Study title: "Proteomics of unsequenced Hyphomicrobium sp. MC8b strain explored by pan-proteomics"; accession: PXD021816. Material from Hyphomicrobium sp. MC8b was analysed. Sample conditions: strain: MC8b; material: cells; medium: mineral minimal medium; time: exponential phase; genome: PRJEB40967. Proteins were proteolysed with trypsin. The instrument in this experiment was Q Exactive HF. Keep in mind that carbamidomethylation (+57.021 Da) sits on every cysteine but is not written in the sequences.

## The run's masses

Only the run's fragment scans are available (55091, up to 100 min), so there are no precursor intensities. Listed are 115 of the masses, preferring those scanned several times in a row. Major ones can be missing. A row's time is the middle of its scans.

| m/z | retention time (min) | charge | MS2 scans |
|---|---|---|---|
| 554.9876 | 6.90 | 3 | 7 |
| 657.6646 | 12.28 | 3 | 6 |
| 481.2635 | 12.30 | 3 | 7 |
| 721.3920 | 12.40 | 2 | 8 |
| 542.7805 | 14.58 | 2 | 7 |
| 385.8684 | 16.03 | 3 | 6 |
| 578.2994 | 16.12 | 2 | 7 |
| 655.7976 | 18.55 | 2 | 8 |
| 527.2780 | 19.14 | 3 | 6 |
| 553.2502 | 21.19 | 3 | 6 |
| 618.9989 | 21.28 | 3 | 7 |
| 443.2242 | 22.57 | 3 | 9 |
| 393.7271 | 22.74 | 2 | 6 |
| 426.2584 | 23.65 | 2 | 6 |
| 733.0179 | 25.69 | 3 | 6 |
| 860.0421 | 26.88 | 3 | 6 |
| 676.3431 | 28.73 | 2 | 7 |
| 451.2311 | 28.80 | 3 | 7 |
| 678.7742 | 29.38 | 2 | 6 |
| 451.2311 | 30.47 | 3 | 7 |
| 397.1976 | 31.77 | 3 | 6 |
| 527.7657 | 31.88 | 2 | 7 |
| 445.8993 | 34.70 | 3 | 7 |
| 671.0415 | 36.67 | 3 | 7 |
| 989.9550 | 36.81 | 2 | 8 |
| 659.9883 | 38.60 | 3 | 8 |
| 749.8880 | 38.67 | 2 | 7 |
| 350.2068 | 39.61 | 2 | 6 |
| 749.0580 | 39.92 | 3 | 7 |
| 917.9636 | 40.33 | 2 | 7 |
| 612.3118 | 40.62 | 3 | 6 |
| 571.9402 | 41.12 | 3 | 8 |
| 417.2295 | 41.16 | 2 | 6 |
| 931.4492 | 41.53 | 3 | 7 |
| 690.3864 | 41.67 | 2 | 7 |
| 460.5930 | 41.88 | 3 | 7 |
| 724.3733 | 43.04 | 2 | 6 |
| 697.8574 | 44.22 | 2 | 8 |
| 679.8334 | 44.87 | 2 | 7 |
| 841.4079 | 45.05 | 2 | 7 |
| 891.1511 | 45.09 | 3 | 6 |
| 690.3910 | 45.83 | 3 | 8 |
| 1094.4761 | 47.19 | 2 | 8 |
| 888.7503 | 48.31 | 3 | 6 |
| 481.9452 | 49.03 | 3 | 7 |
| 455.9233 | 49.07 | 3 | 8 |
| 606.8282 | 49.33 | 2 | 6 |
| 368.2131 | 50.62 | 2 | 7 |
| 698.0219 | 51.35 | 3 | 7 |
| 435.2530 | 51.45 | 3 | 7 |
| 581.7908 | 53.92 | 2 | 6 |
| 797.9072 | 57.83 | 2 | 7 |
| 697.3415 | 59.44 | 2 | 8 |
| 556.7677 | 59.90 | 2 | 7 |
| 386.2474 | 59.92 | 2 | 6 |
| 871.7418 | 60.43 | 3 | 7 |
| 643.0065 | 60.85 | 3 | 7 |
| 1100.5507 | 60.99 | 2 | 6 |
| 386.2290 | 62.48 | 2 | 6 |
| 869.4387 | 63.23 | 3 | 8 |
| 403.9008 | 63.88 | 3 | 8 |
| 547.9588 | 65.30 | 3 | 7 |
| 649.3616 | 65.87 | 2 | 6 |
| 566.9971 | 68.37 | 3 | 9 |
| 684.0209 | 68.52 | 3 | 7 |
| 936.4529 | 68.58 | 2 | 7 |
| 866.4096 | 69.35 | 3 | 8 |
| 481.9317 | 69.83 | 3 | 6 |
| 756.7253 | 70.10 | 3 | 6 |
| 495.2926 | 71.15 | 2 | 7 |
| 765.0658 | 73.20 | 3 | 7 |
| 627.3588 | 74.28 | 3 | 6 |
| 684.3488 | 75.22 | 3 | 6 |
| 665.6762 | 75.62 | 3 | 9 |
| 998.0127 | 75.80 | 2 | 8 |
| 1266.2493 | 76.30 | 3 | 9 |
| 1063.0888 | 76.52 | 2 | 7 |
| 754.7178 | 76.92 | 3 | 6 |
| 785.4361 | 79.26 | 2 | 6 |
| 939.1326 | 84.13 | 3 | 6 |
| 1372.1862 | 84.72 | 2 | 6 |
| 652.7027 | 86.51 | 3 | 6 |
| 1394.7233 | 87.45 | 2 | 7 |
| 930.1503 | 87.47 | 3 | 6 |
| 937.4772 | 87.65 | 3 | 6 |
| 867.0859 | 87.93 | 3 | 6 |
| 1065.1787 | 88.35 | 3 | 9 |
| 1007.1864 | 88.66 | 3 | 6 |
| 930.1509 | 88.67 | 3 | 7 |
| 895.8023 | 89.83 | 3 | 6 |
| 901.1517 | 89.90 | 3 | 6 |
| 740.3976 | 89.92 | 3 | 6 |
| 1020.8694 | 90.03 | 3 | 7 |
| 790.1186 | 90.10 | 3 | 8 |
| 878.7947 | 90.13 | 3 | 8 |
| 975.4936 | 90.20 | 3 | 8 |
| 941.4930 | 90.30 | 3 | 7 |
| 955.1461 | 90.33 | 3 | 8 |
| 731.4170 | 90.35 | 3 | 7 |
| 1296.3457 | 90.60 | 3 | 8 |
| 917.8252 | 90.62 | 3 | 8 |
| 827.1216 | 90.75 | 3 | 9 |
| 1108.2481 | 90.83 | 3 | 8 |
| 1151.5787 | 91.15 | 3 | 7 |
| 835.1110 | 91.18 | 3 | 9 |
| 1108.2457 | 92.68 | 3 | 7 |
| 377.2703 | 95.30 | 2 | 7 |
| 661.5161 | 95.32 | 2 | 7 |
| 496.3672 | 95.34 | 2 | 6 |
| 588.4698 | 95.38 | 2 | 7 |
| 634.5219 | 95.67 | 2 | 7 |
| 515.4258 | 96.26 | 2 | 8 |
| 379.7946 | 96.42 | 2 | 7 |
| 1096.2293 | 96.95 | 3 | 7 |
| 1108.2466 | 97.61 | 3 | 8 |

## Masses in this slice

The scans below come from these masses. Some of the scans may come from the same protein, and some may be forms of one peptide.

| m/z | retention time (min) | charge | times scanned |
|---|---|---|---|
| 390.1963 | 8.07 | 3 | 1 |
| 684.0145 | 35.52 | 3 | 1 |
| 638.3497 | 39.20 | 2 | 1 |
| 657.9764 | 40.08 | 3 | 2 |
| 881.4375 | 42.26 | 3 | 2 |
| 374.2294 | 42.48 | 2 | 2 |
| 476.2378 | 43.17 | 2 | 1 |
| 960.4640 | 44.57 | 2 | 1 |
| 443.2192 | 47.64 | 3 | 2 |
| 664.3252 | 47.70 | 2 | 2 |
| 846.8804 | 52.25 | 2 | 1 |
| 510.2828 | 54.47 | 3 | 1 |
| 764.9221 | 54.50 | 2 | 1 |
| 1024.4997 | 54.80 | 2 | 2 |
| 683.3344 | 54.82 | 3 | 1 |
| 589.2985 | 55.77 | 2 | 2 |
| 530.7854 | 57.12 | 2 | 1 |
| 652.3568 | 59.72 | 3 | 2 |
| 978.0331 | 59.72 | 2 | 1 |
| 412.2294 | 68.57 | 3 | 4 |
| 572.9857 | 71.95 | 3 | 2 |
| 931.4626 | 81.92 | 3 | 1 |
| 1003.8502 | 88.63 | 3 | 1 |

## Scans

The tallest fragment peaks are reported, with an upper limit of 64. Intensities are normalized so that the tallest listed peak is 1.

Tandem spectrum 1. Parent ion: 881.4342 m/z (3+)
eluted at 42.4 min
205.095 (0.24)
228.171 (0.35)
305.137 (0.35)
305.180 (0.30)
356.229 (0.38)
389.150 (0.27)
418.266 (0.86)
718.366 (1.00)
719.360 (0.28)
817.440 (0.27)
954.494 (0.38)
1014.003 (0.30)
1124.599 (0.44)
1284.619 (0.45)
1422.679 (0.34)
Matched peaks:
m/z 305.180: y3
m/z 418.266: y4
m/z 718.366: y7
m/z 817.440: y8
m/z 954.494: y9
m/z 1124.599: y11
m/z 1284.619: y12
m/z 228.171: b2
m/z 356.229: b3
m/z 389.150: int QME
Putative IDs:
#1 VKQMEAEGVTFHCGIHVGQDLSAK at M+1 (strong)

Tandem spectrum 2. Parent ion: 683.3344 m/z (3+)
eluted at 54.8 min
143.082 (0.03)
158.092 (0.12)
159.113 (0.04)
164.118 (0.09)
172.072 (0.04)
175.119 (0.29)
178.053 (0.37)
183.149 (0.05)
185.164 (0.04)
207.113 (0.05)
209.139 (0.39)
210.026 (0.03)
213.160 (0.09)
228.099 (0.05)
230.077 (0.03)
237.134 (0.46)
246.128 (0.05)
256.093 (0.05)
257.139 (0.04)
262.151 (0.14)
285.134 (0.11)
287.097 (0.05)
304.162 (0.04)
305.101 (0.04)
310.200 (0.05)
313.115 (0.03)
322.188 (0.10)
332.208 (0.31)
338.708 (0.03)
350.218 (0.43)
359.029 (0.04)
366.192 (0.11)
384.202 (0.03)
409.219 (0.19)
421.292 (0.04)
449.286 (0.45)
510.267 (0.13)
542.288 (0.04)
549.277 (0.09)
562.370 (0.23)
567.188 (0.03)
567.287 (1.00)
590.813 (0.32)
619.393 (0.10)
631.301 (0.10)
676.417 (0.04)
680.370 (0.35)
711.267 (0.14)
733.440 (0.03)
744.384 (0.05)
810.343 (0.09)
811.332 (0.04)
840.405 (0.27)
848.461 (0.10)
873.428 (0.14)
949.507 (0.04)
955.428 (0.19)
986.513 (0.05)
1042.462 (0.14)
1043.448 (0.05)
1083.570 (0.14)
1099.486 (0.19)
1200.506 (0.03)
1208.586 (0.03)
Matched peaks:
m/z 175.119: y1
m/z 322.188: y2
m/z 409.219: y3
m/z 510.267: y4
m/z 567.287: y5
m/z 680.370: y6
m/z 840.405: y7
m/z 955.428: y8
m/z 1042.462: y9
m/z 1099.486: y10
m/z 237.134: b2
m/z 350.218: b3
m/z 449.286: b4
m/z 562.370: b5
m/z 619.393: b6
m/z 310.200: b6++
m/z 676.417: b7
m/z 338.708: b7++
m/z 733.440: b8
m/z 848.461: b9
m/z 949.507: b10
m/z 1208.586: b13
m/z 158.092: y1-NH3
m/z 549.277: y5-H2O
m/z 332.208: b3-H2O
m/z 209.139: a2
m/z 421.292: a4
m/z 172.072: int GGG
m/z 185.164: int VI-CO
m/z 213.160: int VI
m/z 230.077: int GGD
m/z 287.097: int GGGD
Putative IDs:
#1 HVIVIGGGDTGSDCIGTSFR (very strong)

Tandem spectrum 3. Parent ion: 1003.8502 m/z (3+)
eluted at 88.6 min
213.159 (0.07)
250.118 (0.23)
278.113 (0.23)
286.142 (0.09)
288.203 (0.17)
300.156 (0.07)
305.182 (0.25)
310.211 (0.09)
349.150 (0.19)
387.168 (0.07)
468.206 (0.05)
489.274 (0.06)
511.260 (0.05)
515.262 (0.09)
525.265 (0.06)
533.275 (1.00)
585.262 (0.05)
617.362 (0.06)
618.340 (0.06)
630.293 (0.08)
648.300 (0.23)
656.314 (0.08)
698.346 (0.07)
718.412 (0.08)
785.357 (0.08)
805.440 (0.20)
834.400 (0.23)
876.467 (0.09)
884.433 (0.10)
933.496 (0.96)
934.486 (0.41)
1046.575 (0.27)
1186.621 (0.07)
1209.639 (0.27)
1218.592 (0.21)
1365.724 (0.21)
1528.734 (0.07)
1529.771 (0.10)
Matched peaks:
m/z 617.362: y5
m/z 718.412: y6
m/z 805.440: y7
m/z 876.467: y8
m/z 933.496: y9
m/z 1046.575: y10
m/z 1209.639: y11
m/z 1365.724: y13
m/z 300.156: b3
m/z 656.314: b7
m/z 785.357: b8
m/z 884.433: b9
m/z 1218.592: y24-NH3++
Putative IDs:
#1 AEVAEGVEVGEGSVLSMGVYLGASTTIIDR (strong)

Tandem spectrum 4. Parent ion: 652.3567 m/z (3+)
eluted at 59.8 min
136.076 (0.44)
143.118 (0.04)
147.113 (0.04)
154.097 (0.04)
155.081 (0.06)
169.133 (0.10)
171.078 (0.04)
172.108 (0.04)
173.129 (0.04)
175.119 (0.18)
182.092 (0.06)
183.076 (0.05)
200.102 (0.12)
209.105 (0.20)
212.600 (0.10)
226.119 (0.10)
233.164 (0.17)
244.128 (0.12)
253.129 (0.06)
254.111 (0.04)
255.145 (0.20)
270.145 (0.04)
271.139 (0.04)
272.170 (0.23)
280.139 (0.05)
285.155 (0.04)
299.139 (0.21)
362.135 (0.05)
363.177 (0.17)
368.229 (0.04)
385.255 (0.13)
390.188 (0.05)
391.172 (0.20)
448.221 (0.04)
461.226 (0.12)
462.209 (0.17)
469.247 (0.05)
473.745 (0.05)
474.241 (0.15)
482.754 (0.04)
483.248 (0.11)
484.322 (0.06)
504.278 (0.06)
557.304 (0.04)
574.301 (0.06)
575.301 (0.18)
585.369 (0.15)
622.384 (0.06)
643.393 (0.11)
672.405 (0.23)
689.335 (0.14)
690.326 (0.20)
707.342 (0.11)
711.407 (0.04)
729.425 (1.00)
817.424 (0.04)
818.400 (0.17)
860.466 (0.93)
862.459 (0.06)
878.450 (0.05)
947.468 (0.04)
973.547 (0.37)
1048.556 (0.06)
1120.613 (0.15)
Matched peaks: nothing assigned
Putative IDs: unknown

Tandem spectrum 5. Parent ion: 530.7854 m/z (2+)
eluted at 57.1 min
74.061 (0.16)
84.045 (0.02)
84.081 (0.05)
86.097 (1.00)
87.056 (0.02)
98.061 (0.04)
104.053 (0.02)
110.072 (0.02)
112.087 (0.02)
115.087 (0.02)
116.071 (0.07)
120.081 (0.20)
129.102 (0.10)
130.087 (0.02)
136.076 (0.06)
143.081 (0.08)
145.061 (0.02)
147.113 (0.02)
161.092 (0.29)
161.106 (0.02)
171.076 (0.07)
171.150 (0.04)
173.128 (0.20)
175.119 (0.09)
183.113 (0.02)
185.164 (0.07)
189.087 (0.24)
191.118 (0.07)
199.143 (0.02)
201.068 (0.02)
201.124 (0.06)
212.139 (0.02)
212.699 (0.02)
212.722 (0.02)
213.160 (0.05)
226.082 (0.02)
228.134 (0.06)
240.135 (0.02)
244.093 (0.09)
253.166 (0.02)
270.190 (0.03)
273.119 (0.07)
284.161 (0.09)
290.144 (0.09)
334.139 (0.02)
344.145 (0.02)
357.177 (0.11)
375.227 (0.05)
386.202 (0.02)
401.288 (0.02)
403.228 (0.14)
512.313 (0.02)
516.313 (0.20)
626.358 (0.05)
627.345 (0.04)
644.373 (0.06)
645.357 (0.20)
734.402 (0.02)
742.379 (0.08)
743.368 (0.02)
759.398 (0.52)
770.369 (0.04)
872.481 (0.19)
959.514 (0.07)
Matched peaks:
m/z 290.144: y2
m/z 403.228: y3
m/z 516.313: y4
m/z 645.357: y5
m/z 759.398: y6
m/z 872.481: y7
m/z 959.514: y8
m/z 189.087: b2
m/z 273.119: y2-NH3
m/z 386.202: y3-NH3
m/z 627.345: y5-H2O
m/z 742.379: y6-NH3
m/z 171.076: b2-H2O
m/z 284.161: b3-H2O
m/z 74.061: a1
m/z 161.092: a2
m/z 173.128: int SI-CO
m/z 183.113: int SI-H2O
m/z 201.124: int SI
m/z 226.082: int NE-H2O
m/z 228.134: int IN
m/z 244.093: int NE
m/z 270.190: int LR
m/z 357.177: int INE
m/z 84.045: Imm-E-H2O
m/z 86.097: Imm-L/I
m/z 87.056: Imm-N
m/z 112.087: Imm-R-NH3
Putative IDs:
#1 TSINELLRD (very strong)

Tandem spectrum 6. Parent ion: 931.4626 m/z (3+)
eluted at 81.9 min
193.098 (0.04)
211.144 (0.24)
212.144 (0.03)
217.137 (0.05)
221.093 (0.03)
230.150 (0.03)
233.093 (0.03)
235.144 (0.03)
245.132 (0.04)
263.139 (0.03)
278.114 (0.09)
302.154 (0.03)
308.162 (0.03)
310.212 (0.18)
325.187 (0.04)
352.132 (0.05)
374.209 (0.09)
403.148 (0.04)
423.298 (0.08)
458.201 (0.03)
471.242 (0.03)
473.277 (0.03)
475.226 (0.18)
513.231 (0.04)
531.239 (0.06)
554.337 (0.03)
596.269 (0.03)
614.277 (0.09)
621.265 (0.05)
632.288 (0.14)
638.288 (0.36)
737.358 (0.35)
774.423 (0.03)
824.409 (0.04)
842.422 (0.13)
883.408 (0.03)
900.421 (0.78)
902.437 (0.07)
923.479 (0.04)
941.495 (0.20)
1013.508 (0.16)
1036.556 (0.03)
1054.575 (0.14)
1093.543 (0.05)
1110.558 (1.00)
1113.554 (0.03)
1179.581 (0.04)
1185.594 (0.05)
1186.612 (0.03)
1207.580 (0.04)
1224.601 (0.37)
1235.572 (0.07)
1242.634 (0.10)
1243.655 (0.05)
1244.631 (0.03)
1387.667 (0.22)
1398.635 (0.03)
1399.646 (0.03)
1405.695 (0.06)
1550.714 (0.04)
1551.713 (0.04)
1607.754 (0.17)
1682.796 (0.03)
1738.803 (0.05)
Matched peaks:
m/z 475.226: y4
m/z 638.288: y5
m/z 737.358: y6
m/z 900.421: y7
m/z 1013.508: y8
m/z 1110.558: y9
m/z 1224.601: y10
m/z 1387.667: y11
m/z 1550.714: y12
m/z 1607.754: y13
m/z 1738.803: y14
m/z 842.422: b8
m/z 941.495: b9
m/z 471.242: b9++
m/z 1054.575: b10
m/z 1242.634: b12
m/z 1405.695: b13
m/z 1682.796: b15
m/z 458.201: y4-NH3
m/z 621.265: y5-NH3
m/z 883.408: y7-NH3
m/z 1093.543: y9-NH3
m/z 1207.580: y10-NH3
m/z 824.409: b8-H2O
m/z 923.479: b9-H2O
m/z 1036.556: b10-H2O
m/z 1551.713: b14-NH3
m/z 1179.581: b21-NH3++
m/z 193.098: int GY-CO
m/z 211.144: int PI
m/z 217.137: int LM-CO
m/z 221.093: int GY
m/z 235.144: int YV-CO
m/z 245.132: int LM
m/z 263.139: int YV
m/z 278.114: int YN
m/z 302.154: int LMG
m/z 325.187: int NPI
m/z 352.132: int MGY
m/z 374.209: int PIY
m/z 403.148: int DDAT
m/z 473.277: int PIYV
Putative IDs:
#1 AK(me)DDATP(ox)IVLMGYYNPIYVYGNER (weak)

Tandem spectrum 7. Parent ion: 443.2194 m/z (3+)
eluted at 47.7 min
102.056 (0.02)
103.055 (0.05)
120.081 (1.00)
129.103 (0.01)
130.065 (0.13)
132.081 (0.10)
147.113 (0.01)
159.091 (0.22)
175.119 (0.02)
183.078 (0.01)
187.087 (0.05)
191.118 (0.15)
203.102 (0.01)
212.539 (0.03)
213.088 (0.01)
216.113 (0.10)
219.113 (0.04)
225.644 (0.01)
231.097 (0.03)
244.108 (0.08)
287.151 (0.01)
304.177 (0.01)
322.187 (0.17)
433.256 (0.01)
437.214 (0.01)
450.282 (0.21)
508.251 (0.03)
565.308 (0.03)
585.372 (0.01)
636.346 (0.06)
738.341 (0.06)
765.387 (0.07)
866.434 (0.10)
Matched peaks:
m/z 147.113: y1
m/z 450.282: y3
m/z 225.644: y3++
m/z 565.308: y4
m/z 636.346: y5
m/z 765.387: y6
m/z 866.434: y7
m/z 219.113: b2
m/z 129.103: y1-H2O
m/z 433.256: y3-NH3
m/z 191.118: a2
m/z 437.214: parent-H2O+++
m/z 203.102: int TE-CO
m/z 213.088: int TE-H2O
m/z 216.113: int GW-CO
m/z 231.097: int TE
m/z 244.108: int GW
m/z 304.177: int FR
m/z 102.056: Imm-E
m/z 120.081: Imm-F
m/z 159.091: Imm-W
Putative IDs:
#1 FAGWTEADFRK (very strong)

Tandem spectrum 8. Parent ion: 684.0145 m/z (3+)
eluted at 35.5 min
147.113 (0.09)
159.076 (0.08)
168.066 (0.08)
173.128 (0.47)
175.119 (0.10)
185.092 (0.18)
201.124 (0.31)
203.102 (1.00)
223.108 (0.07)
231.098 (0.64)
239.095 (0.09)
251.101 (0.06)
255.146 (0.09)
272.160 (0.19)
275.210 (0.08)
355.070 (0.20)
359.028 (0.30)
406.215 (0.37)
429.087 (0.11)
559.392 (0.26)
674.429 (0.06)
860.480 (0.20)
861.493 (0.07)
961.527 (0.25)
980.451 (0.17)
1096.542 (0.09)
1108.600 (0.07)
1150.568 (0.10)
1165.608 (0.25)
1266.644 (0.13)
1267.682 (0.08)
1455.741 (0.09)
Matched peaks:
m/z 147.113: y1
m/z 275.210: y2
m/z 559.392: y5
m/z 674.429: y6
m/z 860.480: y8
m/z 961.527: y9
m/z 1108.600: y10
m/z 1165.608: y11
m/z 1266.644: y12
m/z 231.098: b2
m/z 203.102: a2
m/z 159.076: int TG
m/z 173.128: int SI-CO
m/z 201.124: int SI
m/z 223.108: int YS-CO
m/z 251.101: int YS
Putative IDs:
#1 TEYSISTTGFTGEDGKVKK at M+2 (very strong)

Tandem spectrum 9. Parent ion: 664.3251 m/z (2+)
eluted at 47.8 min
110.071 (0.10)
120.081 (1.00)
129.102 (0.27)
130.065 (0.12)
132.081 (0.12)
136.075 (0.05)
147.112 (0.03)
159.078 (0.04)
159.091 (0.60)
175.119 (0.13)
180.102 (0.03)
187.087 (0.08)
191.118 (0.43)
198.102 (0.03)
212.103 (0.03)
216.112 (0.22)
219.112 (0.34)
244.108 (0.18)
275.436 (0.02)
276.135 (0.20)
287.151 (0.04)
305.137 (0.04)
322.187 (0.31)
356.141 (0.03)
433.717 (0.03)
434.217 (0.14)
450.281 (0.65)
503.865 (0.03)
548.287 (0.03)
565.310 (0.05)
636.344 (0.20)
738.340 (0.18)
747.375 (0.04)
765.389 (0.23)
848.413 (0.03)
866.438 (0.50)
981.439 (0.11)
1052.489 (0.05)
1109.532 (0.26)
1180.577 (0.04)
Same neutral mass as scan 7, at another charge and at about the same time. Shared peaks include that scan's b2, y1, y3, y4, y5, y6 and y7.
Matched peaks:
m/z 147.112: y1
m/z 450.281: y3
m/z 565.310: y4
m/z 636.344: y5
m/z 765.389: y6
m/z 866.438: y7
m/z 433.717: y7++
m/z 1109.532: y9
m/z 1180.577: y10
m/z 219.112: b2
m/z 276.135: b3
m/z 129.102: y1-H2O
m/z 548.287: y4-NH3
m/z 747.375: y6-H2O
m/z 848.413: y7-H2O
m/z 191.118: a2
m/z 216.112: int GW-CO
m/z 244.108: int GW
m/z 120.081: Imm-F
m/z 159.091: Imm-W
Putative IDs:
#1 FAGWTEADFRK (very strong)

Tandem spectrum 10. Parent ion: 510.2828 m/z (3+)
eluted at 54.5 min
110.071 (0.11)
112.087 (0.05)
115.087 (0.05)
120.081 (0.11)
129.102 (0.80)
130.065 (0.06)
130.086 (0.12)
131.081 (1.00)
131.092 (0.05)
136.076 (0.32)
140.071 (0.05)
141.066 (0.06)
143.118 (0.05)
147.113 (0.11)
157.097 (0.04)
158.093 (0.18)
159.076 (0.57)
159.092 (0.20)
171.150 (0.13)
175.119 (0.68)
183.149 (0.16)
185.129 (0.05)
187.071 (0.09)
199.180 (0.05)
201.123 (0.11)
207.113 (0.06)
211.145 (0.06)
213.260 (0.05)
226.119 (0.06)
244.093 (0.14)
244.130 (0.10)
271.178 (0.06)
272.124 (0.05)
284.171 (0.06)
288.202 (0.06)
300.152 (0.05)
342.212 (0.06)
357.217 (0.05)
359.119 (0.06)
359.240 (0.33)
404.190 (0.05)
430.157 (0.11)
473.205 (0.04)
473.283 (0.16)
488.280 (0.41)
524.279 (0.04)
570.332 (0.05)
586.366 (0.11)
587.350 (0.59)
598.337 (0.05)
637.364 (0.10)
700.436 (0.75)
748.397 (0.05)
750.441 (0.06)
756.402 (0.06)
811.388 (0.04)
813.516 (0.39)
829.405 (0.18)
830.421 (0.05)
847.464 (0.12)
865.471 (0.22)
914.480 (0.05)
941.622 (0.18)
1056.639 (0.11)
Matched peaks:
m/z 175.119: y1
m/z 288.202: y2
m/z 359.240: y3
m/z 488.280: y4
m/z 587.350: y5
m/z 700.436: y6
m/z 813.516: y7
m/z 941.622: y8
m/z 1056.639: y9
m/z 159.076: b2
m/z 829.405: b8
m/z 158.093: y1-NH3
m/z 271.178: y2-NH3
m/z 342.212: y3-NH3
m/z 141.066: b2-H2O
m/z 811.388: b8-H2O
m/z 131.081: a2
m/z 185.129: int AL
m/z 187.071: int AD
m/z 244.093: int DQ
m/z 244.130: int DK
m/z 300.152: int VEA
m/z 359.119: int DQD
m/z 430.157: int ADQD
m/z 112.087: Imm-R-NH3
Putative IDs:
#1 SAADQDKIIVEALR (very strong)

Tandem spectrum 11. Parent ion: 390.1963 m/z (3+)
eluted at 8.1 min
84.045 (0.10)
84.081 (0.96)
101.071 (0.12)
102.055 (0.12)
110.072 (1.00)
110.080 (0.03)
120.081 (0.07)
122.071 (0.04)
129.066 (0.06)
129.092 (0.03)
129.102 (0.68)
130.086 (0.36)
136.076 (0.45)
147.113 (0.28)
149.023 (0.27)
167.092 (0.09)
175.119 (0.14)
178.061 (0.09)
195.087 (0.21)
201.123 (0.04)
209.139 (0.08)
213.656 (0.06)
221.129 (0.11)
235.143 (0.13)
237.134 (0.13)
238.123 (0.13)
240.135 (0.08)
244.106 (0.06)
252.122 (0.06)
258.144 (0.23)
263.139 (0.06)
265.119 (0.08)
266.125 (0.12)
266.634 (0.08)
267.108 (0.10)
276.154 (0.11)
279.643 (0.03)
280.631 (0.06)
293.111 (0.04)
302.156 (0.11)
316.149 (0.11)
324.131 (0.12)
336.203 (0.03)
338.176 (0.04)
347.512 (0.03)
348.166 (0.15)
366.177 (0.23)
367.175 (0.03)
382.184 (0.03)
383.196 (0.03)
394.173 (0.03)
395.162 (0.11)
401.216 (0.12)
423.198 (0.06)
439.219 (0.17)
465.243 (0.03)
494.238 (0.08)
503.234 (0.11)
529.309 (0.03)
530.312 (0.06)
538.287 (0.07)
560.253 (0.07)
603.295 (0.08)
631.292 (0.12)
Matched peaks: nothing assigned
Putative IDs: unassigned

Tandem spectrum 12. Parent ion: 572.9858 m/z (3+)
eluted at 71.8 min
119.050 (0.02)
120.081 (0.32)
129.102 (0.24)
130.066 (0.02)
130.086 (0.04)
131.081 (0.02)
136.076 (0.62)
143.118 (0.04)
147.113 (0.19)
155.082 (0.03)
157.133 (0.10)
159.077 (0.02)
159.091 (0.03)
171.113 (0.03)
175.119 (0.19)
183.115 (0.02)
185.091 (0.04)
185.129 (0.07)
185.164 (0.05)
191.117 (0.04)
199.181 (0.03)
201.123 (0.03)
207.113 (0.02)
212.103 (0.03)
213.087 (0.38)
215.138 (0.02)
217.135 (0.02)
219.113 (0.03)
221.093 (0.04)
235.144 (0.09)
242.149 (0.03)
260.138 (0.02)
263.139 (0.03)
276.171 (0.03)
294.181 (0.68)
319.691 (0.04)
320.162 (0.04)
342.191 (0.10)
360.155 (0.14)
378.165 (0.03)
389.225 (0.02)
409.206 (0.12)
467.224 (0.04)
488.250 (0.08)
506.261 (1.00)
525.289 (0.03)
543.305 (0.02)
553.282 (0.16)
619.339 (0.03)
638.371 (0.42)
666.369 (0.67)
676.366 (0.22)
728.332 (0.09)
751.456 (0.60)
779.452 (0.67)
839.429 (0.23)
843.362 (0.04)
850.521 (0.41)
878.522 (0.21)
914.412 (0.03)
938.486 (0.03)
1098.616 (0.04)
Matched peaks:
m/z 147.113: y1
m/z 294.181: y2
m/z 409.206: y3
m/z 506.261: y4
m/z 619.339: y5
m/z 676.366: y6
m/z 839.429: y7
m/z 342.191: b3
m/z 553.282: b6
m/z 666.369: b7
m/z 779.452: b8
m/z 878.522: b9
m/z 1098.616: b11
m/z 129.102: y1-H2O
m/z 130.086: y1-NH3
m/z 276.171: y2-H2O
m/z 488.250: y4-H2O
m/z 525.289: a6
m/z 638.371: a7
m/z 751.456: a8
m/z 850.521: a9
m/z 143.118: int GL-CO
m/z 155.082: int PG
m/z 171.113: int GL
m/z 185.091: int PD-CO
m/z 212.103: int PGG
m/z 213.087: int PD
m/z 221.093: int YG
m/z 235.144: int VY-CO
m/z 263.139: int VY
m/z 320.162: int VYG
m/z 360.155: int PDF
m/z 120.081: Imm-F
m/z 136.076: Imm-Y
Putative IDs:
#1 NARPGGLLVYGIPDFK (very strong)

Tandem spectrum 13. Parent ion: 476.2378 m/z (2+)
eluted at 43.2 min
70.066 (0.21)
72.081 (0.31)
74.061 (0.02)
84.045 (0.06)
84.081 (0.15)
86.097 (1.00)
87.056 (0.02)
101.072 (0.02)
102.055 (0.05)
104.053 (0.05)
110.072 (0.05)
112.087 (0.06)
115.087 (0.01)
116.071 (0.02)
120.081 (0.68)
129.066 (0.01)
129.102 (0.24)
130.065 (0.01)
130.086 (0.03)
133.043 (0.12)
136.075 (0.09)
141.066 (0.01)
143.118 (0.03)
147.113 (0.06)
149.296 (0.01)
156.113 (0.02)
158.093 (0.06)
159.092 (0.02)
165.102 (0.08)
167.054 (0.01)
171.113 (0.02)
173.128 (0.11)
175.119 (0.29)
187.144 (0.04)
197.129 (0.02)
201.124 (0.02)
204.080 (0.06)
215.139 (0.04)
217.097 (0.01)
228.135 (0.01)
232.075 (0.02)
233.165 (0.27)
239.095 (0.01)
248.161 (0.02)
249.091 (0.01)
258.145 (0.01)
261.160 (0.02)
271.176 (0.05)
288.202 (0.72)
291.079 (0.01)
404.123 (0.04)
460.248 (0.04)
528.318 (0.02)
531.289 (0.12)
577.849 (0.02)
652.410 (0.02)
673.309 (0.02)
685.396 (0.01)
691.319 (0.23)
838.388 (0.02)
Matched peaks:
m/z 175.119: y1
m/z 288.202: y2
m/z 460.248: y4
m/z 531.289: y5
m/z 691.319: y6
m/z 838.388: y7
m/z 261.160: b2
m/z 158.093: y1-NH3
m/z 271.176: y2-NH3
m/z 673.309: y6-H2O
m/z 233.165: a2
m/z 101.072: int AG-CO
m/z 129.066: int AG
m/z 204.080: int CA-CO
m/z 232.075: int CA
m/z 404.123: int CAGD
m/z 86.097: Imm-L/I
m/z 112.087: Imm-R-NH3
m/z 120.081: Imm-F
m/z 133.043: Imm-C(cam)
Putative IDs:
#1 LFCAGDIR (very strong)

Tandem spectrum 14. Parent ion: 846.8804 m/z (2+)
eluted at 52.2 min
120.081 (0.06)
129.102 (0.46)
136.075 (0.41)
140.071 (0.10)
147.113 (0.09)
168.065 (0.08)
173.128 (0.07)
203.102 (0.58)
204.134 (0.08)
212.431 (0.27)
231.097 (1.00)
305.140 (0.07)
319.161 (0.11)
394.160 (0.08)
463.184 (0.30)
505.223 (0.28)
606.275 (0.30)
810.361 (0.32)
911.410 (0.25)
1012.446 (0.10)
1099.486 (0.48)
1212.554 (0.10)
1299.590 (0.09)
Matched peaks:
m/z 147.113: y1
m/z 204.134: y2
m/z 319.161: y3
m/z 505.223: y5
m/z 606.275: y6
m/z 810.361: y8
m/z 911.410: y9
m/z 1012.446: y10
m/z 1099.486: y11
m/z 1299.590: y13
m/z 231.097: b2
m/z 394.160: b3
m/z 129.102: y1-H2O
m/z 463.184: b4-H2O
m/z 203.102: a2
m/z 120.081: Imm-F
m/z 136.075: Imm-Y
Putative IDs:
#1 TEYSISTTGFTGEDGK (very strong)

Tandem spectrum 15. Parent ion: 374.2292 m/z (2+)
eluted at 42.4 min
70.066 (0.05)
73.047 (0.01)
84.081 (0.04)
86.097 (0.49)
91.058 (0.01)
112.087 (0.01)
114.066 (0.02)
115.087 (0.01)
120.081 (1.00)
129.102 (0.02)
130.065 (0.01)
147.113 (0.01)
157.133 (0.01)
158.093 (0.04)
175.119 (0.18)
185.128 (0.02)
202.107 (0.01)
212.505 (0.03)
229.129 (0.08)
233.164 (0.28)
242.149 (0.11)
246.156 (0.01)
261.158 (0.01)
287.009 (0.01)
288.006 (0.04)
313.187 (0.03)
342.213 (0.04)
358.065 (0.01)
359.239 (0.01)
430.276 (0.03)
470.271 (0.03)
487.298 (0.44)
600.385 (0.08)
Matched peaks:
m/z 175.119: y1
m/z 246.156: y2
m/z 359.239: y3
m/z 430.276: y4
m/z 487.298: y5
m/z 261.158: b2
m/z 158.093: y1-NH3
m/z 229.129: y2-NH3
m/z 342.213: y3-NH3
m/z 470.271: y5-NH3
m/z 233.164: a2
m/z 157.133: int AI-CO
m/z 185.128: int AI
m/z 242.149: int GAI
m/z 313.187: int GAIA
m/z 86.097: Imm-L/I
m/z 112.087: Imm-R-NH3
m/z 120.081: Imm-F
Putative IDs:
#1 LFGAIAR (weak)
#2 IFGAIAR (weak)

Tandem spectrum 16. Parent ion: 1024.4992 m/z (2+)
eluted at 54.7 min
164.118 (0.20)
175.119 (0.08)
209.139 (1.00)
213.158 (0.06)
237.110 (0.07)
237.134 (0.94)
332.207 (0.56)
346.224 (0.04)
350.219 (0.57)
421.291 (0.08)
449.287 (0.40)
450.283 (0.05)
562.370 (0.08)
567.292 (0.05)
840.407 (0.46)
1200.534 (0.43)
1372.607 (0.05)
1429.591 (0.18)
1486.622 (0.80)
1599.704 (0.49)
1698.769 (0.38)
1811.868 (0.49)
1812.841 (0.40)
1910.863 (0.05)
Same neutral mass as scan 2, in a different charge state and at about the same time. The peaks in common include scan 2's b2, b3, b4, b5, y1, y5 and y7.
Matched peaks:
m/z 175.119: y1
m/z 567.292: y5
m/z 840.407: y7
m/z 1200.534: y11
m/z 1429.591: y14
m/z 1486.622: y15
m/z 1599.704: y16
m/z 1698.769: y17
m/z 1811.868: y18
m/z 237.134: b2
m/z 350.219: b3
m/z 449.287: b4
m/z 562.370: b5
m/z 332.207: b3-H2O
m/z 209.139: a2
m/z 421.291: a4
m/z 213.158: int VI
Putative IDs:
#1 HVIVIGGGDTGSDCIGTSFR (very strong)

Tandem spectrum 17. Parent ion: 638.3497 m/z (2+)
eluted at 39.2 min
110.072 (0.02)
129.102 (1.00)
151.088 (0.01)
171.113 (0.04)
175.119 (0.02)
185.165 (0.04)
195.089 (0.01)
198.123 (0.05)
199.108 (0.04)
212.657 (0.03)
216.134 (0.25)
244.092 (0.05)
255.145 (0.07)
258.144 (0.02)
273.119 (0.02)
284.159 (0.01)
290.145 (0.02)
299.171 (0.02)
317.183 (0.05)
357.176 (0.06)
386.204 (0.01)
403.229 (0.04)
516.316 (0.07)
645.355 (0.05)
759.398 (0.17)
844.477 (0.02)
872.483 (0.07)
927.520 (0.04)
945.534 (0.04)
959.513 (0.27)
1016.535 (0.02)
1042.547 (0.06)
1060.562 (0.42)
Against scan 5, the neutral mass is about 215.13 Da heavier. The peaks in common include scan 5's y2, y3, y4, y5, y6, y7 and y8.
Matched peaks:
m/z 290.145: y2
m/z 403.229: y3
m/z 516.316: y4
m/z 645.355: y5
m/z 759.398: y6
m/z 872.483: y7
m/z 959.513: y8
m/z 1060.562: y9
m/z 216.134: b2
m/z 317.183: b3
m/z 273.119: y2-NH3
m/z 1042.547: y9-H2O
m/z 198.123: b2-H2O
m/z 199.108: b2-NH3
m/z 299.171: b3-H2O
m/z 386.204: b4-H2O
m/z 244.092: int NE
m/z 357.176: int INE
Putative IDs:
#1 SKTSINELLRD (very strong)

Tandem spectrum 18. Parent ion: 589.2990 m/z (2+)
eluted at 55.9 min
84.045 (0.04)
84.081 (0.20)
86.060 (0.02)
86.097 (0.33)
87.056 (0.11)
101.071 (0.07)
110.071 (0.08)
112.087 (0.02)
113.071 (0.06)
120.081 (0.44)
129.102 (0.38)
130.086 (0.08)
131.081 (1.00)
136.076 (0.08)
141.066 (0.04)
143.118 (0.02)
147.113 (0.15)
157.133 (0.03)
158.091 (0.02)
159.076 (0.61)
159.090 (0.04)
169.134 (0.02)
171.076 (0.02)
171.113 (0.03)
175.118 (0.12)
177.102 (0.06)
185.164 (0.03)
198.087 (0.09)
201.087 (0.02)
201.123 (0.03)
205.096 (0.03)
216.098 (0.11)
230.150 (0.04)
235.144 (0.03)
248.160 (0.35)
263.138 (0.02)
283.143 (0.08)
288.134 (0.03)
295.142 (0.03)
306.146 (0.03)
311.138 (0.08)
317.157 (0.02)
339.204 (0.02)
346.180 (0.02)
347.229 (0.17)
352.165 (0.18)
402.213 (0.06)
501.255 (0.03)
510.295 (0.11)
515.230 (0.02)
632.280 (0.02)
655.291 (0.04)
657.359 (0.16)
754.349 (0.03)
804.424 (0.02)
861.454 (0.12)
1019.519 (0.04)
Matched peaks:
m/z 147.113: y1
m/z 248.160: y2
m/z 347.229: y3
m/z 510.295: y4
m/z 657.359: y5
m/z 804.424: y6
m/z 861.454: y7
m/z 1019.519: y9
m/z 159.076: b2
m/z 216.098: b3
m/z 129.102: y1-H2O
m/z 130.086: y1-NH3
m/z 230.150: y2-H2O
m/z 501.255: y9-H2O++
m/z 141.066: b2-H2O
m/z 198.087: b3-H2O
m/z 131.081: a2
m/z 177.102: int GF-CO
m/z 201.123: int VT
m/z 205.096: int GF
m/z 235.144: int YV-CO
m/z 263.138: int YV
m/z 283.143: int FY-CO
m/z 288.134: int TGF-H2O
m/z 295.142: int FF
m/z 306.146: int TGF
m/z 311.138: int FY
m/z 352.165: int GFF
m/z 515.230: int GFFY
m/z 84.081: Imm-K-NH3
m/z 120.081: Imm-F
m/z 136.076: Imm-Y
Putative IDs:
#1 SAGTGFFYVTK (very strong)

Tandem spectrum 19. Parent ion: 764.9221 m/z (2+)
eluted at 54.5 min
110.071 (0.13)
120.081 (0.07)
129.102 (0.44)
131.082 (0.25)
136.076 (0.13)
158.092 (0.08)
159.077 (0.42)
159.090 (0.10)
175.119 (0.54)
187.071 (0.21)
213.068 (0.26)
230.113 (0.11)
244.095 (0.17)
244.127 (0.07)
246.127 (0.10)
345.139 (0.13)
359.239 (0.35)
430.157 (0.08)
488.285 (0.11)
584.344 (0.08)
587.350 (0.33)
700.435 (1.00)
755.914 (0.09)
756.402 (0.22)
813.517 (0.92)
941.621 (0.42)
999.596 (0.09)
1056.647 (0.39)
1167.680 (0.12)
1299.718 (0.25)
Same neutral mass as scan 10, at another charge and at about the same time. Recurring here: that scan's y1, y3, y4, y5, y6, y7, y8 and y9.
Matched peaks:
m/z 175.119: y1
m/z 359.239: y3
m/z 488.285: y4
m/z 587.350: y5
m/z 700.435: y6
m/z 813.517: y7
m/z 941.621: y8
m/z 1056.647: y9
m/z 1299.718: y11
m/z 159.077: b2
m/z 230.113: b3
m/z 345.139: b4
m/z 158.092: y1-NH3
m/z 1167.680: y10-NH3
m/z 584.344: y10-NH3++
m/z 131.082: a2
m/z 755.914: parent-H2O++
m/z 756.402: parent-NH3++
m/z 187.071: int AD
m/z 244.127: int DK
m/z 430.157: int ADQD
Putative IDs:
#1 SAADQDKIIVEALR (very strong)

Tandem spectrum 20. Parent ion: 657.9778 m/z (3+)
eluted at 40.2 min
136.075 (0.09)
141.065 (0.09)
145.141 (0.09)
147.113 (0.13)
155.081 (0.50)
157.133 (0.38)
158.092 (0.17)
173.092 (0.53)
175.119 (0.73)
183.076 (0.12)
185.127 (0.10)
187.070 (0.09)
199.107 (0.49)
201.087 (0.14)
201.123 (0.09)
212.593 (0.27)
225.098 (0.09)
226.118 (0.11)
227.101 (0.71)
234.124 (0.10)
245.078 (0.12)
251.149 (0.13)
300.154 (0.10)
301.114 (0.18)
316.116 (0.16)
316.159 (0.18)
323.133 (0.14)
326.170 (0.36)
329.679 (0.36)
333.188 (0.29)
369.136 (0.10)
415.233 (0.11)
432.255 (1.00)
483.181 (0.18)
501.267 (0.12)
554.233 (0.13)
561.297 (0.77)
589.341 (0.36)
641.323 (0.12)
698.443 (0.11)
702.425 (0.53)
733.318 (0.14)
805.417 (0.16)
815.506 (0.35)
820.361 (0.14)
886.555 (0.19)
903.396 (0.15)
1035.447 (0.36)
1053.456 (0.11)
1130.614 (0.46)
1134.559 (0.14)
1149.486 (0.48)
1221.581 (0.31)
Matched peaks: nothing assigned
Putative IDs: unknown

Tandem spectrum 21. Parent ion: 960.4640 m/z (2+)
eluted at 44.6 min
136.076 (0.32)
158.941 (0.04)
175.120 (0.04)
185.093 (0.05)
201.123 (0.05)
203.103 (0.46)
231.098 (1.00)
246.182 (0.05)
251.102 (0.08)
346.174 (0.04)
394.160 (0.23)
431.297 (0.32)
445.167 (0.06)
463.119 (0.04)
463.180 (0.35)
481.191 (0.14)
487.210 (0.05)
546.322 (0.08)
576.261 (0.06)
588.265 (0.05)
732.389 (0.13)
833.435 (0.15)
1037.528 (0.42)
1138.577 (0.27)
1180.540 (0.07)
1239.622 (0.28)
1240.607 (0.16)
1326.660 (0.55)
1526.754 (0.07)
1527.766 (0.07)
Against scan 14, this peptide measures about 227.17 Da heavier. The peaks in common include that scan's b2 and b3. Moved by the same mass: that scan's y2 to 431.297 (y4 here), y3 to 546.322 (y5 here), y5 to 732.389 (y7 here), y6 to 833.435 (y8 here), y8 to 1037.528 (y10 here).
Matched peaks:
m/z 246.182: y2
m/z 431.297: y4
m/z 546.322: y5
m/z 732.389: y7
m/z 833.435: y8
m/z 1037.528: y10
m/z 1138.577: y11
m/z 1239.622: y12
m/z 1326.660: y13
m/z 1526.754: y15
m/z 231.098: b2
m/z 394.160: b3
m/z 481.191: b4
m/z 463.180: b4-H2O
m/z 576.261: b5-H2O
m/z 203.103: a2
m/z 201.123: int SI
m/z 251.102: int YS
m/z 136.076: Imm-Y
m/z 1527.766: y15 isotope
Putative IDs:
#1 TEYSISTTGFTGEDGKVK (very strong)

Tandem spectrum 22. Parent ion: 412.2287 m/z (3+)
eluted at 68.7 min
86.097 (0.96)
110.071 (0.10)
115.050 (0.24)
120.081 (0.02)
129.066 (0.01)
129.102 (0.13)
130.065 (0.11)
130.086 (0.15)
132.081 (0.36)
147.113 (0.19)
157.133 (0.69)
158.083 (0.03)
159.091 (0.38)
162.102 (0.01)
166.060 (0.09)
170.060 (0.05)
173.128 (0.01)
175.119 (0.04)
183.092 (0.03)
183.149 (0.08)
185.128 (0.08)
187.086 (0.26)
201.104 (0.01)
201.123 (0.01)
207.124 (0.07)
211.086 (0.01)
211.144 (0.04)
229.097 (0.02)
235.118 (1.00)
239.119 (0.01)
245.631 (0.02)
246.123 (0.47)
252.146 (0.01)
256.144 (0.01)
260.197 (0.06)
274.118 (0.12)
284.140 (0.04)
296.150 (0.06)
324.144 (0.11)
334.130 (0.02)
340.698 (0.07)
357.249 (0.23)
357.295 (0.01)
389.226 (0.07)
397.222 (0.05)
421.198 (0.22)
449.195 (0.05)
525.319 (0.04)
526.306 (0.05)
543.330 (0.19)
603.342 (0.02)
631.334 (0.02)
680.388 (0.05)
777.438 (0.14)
Matched peaks:
m/z 147.113: y1
m/z 260.197: y2
m/z 357.249: y3
m/z 543.330: y4
m/z 680.388: y5
m/z 340.698: y5++
m/z 777.438: y6
m/z 389.226: y6++
m/z 185.128: b2
m/z 129.102: y1-H2O
m/z 130.086: y1-NH3
m/z 525.319: y4-H2O
m/z 526.306: y4-NH3
m/z 157.133: a2
m/z 173.128: int LS-CO
m/z 183.149: int PL-CO
m/z 201.123: int LS
m/z 207.124: int PH-CO
m/z 211.144: int PL
m/z 235.118: int PH
m/z 246.123: int SW-CO
m/z 256.144: int WP-CO
m/z 274.118: int SW
m/z 284.140: int WP
m/z 296.150: int HW-CO
m/z 324.144: int HW
m/z 397.222: int WPL
m/z 421.198: int WPH
m/z 631.334: int PHWPL
m/z 86.097: Imm-L/I
m/z 110.071: Imm-H
m/z 159.091: Imm-W
Putative IDs:
#1 ALSWPHWPLK (very strong)

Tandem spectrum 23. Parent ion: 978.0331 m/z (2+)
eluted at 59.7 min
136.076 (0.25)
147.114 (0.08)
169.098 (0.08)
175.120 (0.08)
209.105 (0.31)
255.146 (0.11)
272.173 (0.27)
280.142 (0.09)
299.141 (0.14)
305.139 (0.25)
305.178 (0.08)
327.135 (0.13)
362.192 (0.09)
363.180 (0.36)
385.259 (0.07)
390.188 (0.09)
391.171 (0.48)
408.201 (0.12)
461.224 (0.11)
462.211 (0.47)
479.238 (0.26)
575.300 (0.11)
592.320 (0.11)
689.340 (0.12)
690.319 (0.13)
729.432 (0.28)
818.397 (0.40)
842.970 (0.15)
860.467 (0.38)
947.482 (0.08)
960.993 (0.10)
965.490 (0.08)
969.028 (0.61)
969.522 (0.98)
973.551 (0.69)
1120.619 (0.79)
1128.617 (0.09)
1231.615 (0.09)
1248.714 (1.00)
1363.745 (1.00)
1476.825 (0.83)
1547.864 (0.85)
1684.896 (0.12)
Matched peaks: nothing assigned
Putative IDs: no confident match

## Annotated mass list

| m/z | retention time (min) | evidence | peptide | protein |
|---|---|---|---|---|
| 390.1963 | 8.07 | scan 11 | no label | - |
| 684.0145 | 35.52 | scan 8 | TEYSISTTGFTGEDGKVKK at M+2 | a variant or close relative of Glutamate synthase (NADH) small subunit (A0A1I7MWK0) |
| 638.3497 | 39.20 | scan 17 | SKTSINELLRD | dapD |
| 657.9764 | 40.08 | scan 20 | no label | - |
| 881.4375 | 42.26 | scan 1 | VKQMEAEGVTFHCGIHVGQDLSAK at M+1 | Glutamate synthase (NADH) small subunit (A0A1I7MWK0) |
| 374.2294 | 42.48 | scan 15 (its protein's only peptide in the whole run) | LFGAIAR (I or L uncertain) | tal (rests on one peptide) |
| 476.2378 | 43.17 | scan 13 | LFCAGDIR | Glutamate synthase (NADH) small subunit (A0A1I7MWK0) |
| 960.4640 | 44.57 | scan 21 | TEYSISTTGFTGEDGKVK | a variant or close relative of Glutamate synthase (NADH) small subunit (A0A1I7MWK0) |
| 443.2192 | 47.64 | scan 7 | FAGWTEADFRK | dapD |
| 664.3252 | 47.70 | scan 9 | FAGWTEADFRK | dapD |
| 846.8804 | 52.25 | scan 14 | TEYSISTTGFTGEDGK | a variant or close relative of Glutamate synthase (NADH) small subunit (A0A1I7MWK0) |
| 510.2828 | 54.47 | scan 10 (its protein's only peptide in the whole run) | SAADQDKIIVEALR | fur (rests on one peptide) |
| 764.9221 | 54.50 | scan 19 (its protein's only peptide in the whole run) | SAADQDKIIVEALR | fur (rests on one peptide) |
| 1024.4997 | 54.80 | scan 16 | HVIVIGGGDTGSDCIGTSFR | Glutamate synthase (NADH) small subunit (A0A1I7MWK0) |
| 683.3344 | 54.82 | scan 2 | HVIVIGGGDTGSDCIGTSFR | Glutamate synthase (NADH) small subunit (A0A1I7MWK0) |
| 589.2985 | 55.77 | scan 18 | SAGTGFFYVTK | rpmG |
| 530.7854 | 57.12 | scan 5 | TSINELLRD | dapD |
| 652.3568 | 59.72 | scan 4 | no label | - |
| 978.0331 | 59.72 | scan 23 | no label | - |
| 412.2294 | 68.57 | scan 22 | ALSWPHWPLK | Glutamate synthase (NADH) small subunit (A0A1I7MWK0) |
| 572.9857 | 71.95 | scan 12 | NARPGGLLVYGIPDFK | Glutamate synthase (NADH) small subunit (A0A1I7MWK0) |
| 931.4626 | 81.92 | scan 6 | AK(me)DDATP(ox)IVLMGYYNPIYVYGNER (only a guess) | - |
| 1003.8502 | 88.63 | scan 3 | AEVAEGVEVGEGSVLSMGVYLGASTTIIDR | - |

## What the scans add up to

- Scans 1, 2, 8, 12, 13, 14, 16, 21 and 22: 8 peptides of Glutamate synthase (NADH) small subunit (SAMN04488557_0568, A0A1I7MWK0, Hyphomicrobium facile) or of its close relatives.
- Scans 5, 7, 9 and 17: 3 peptides of 2,3,4,5-tetrahydropyridine-2,6-dicarboxylate N-succinyltransferase (dapD, A0A1I7MTI8, Hyphomicrobium facile). These scans cover residues 93-103 and 270-280 of its 280 residues.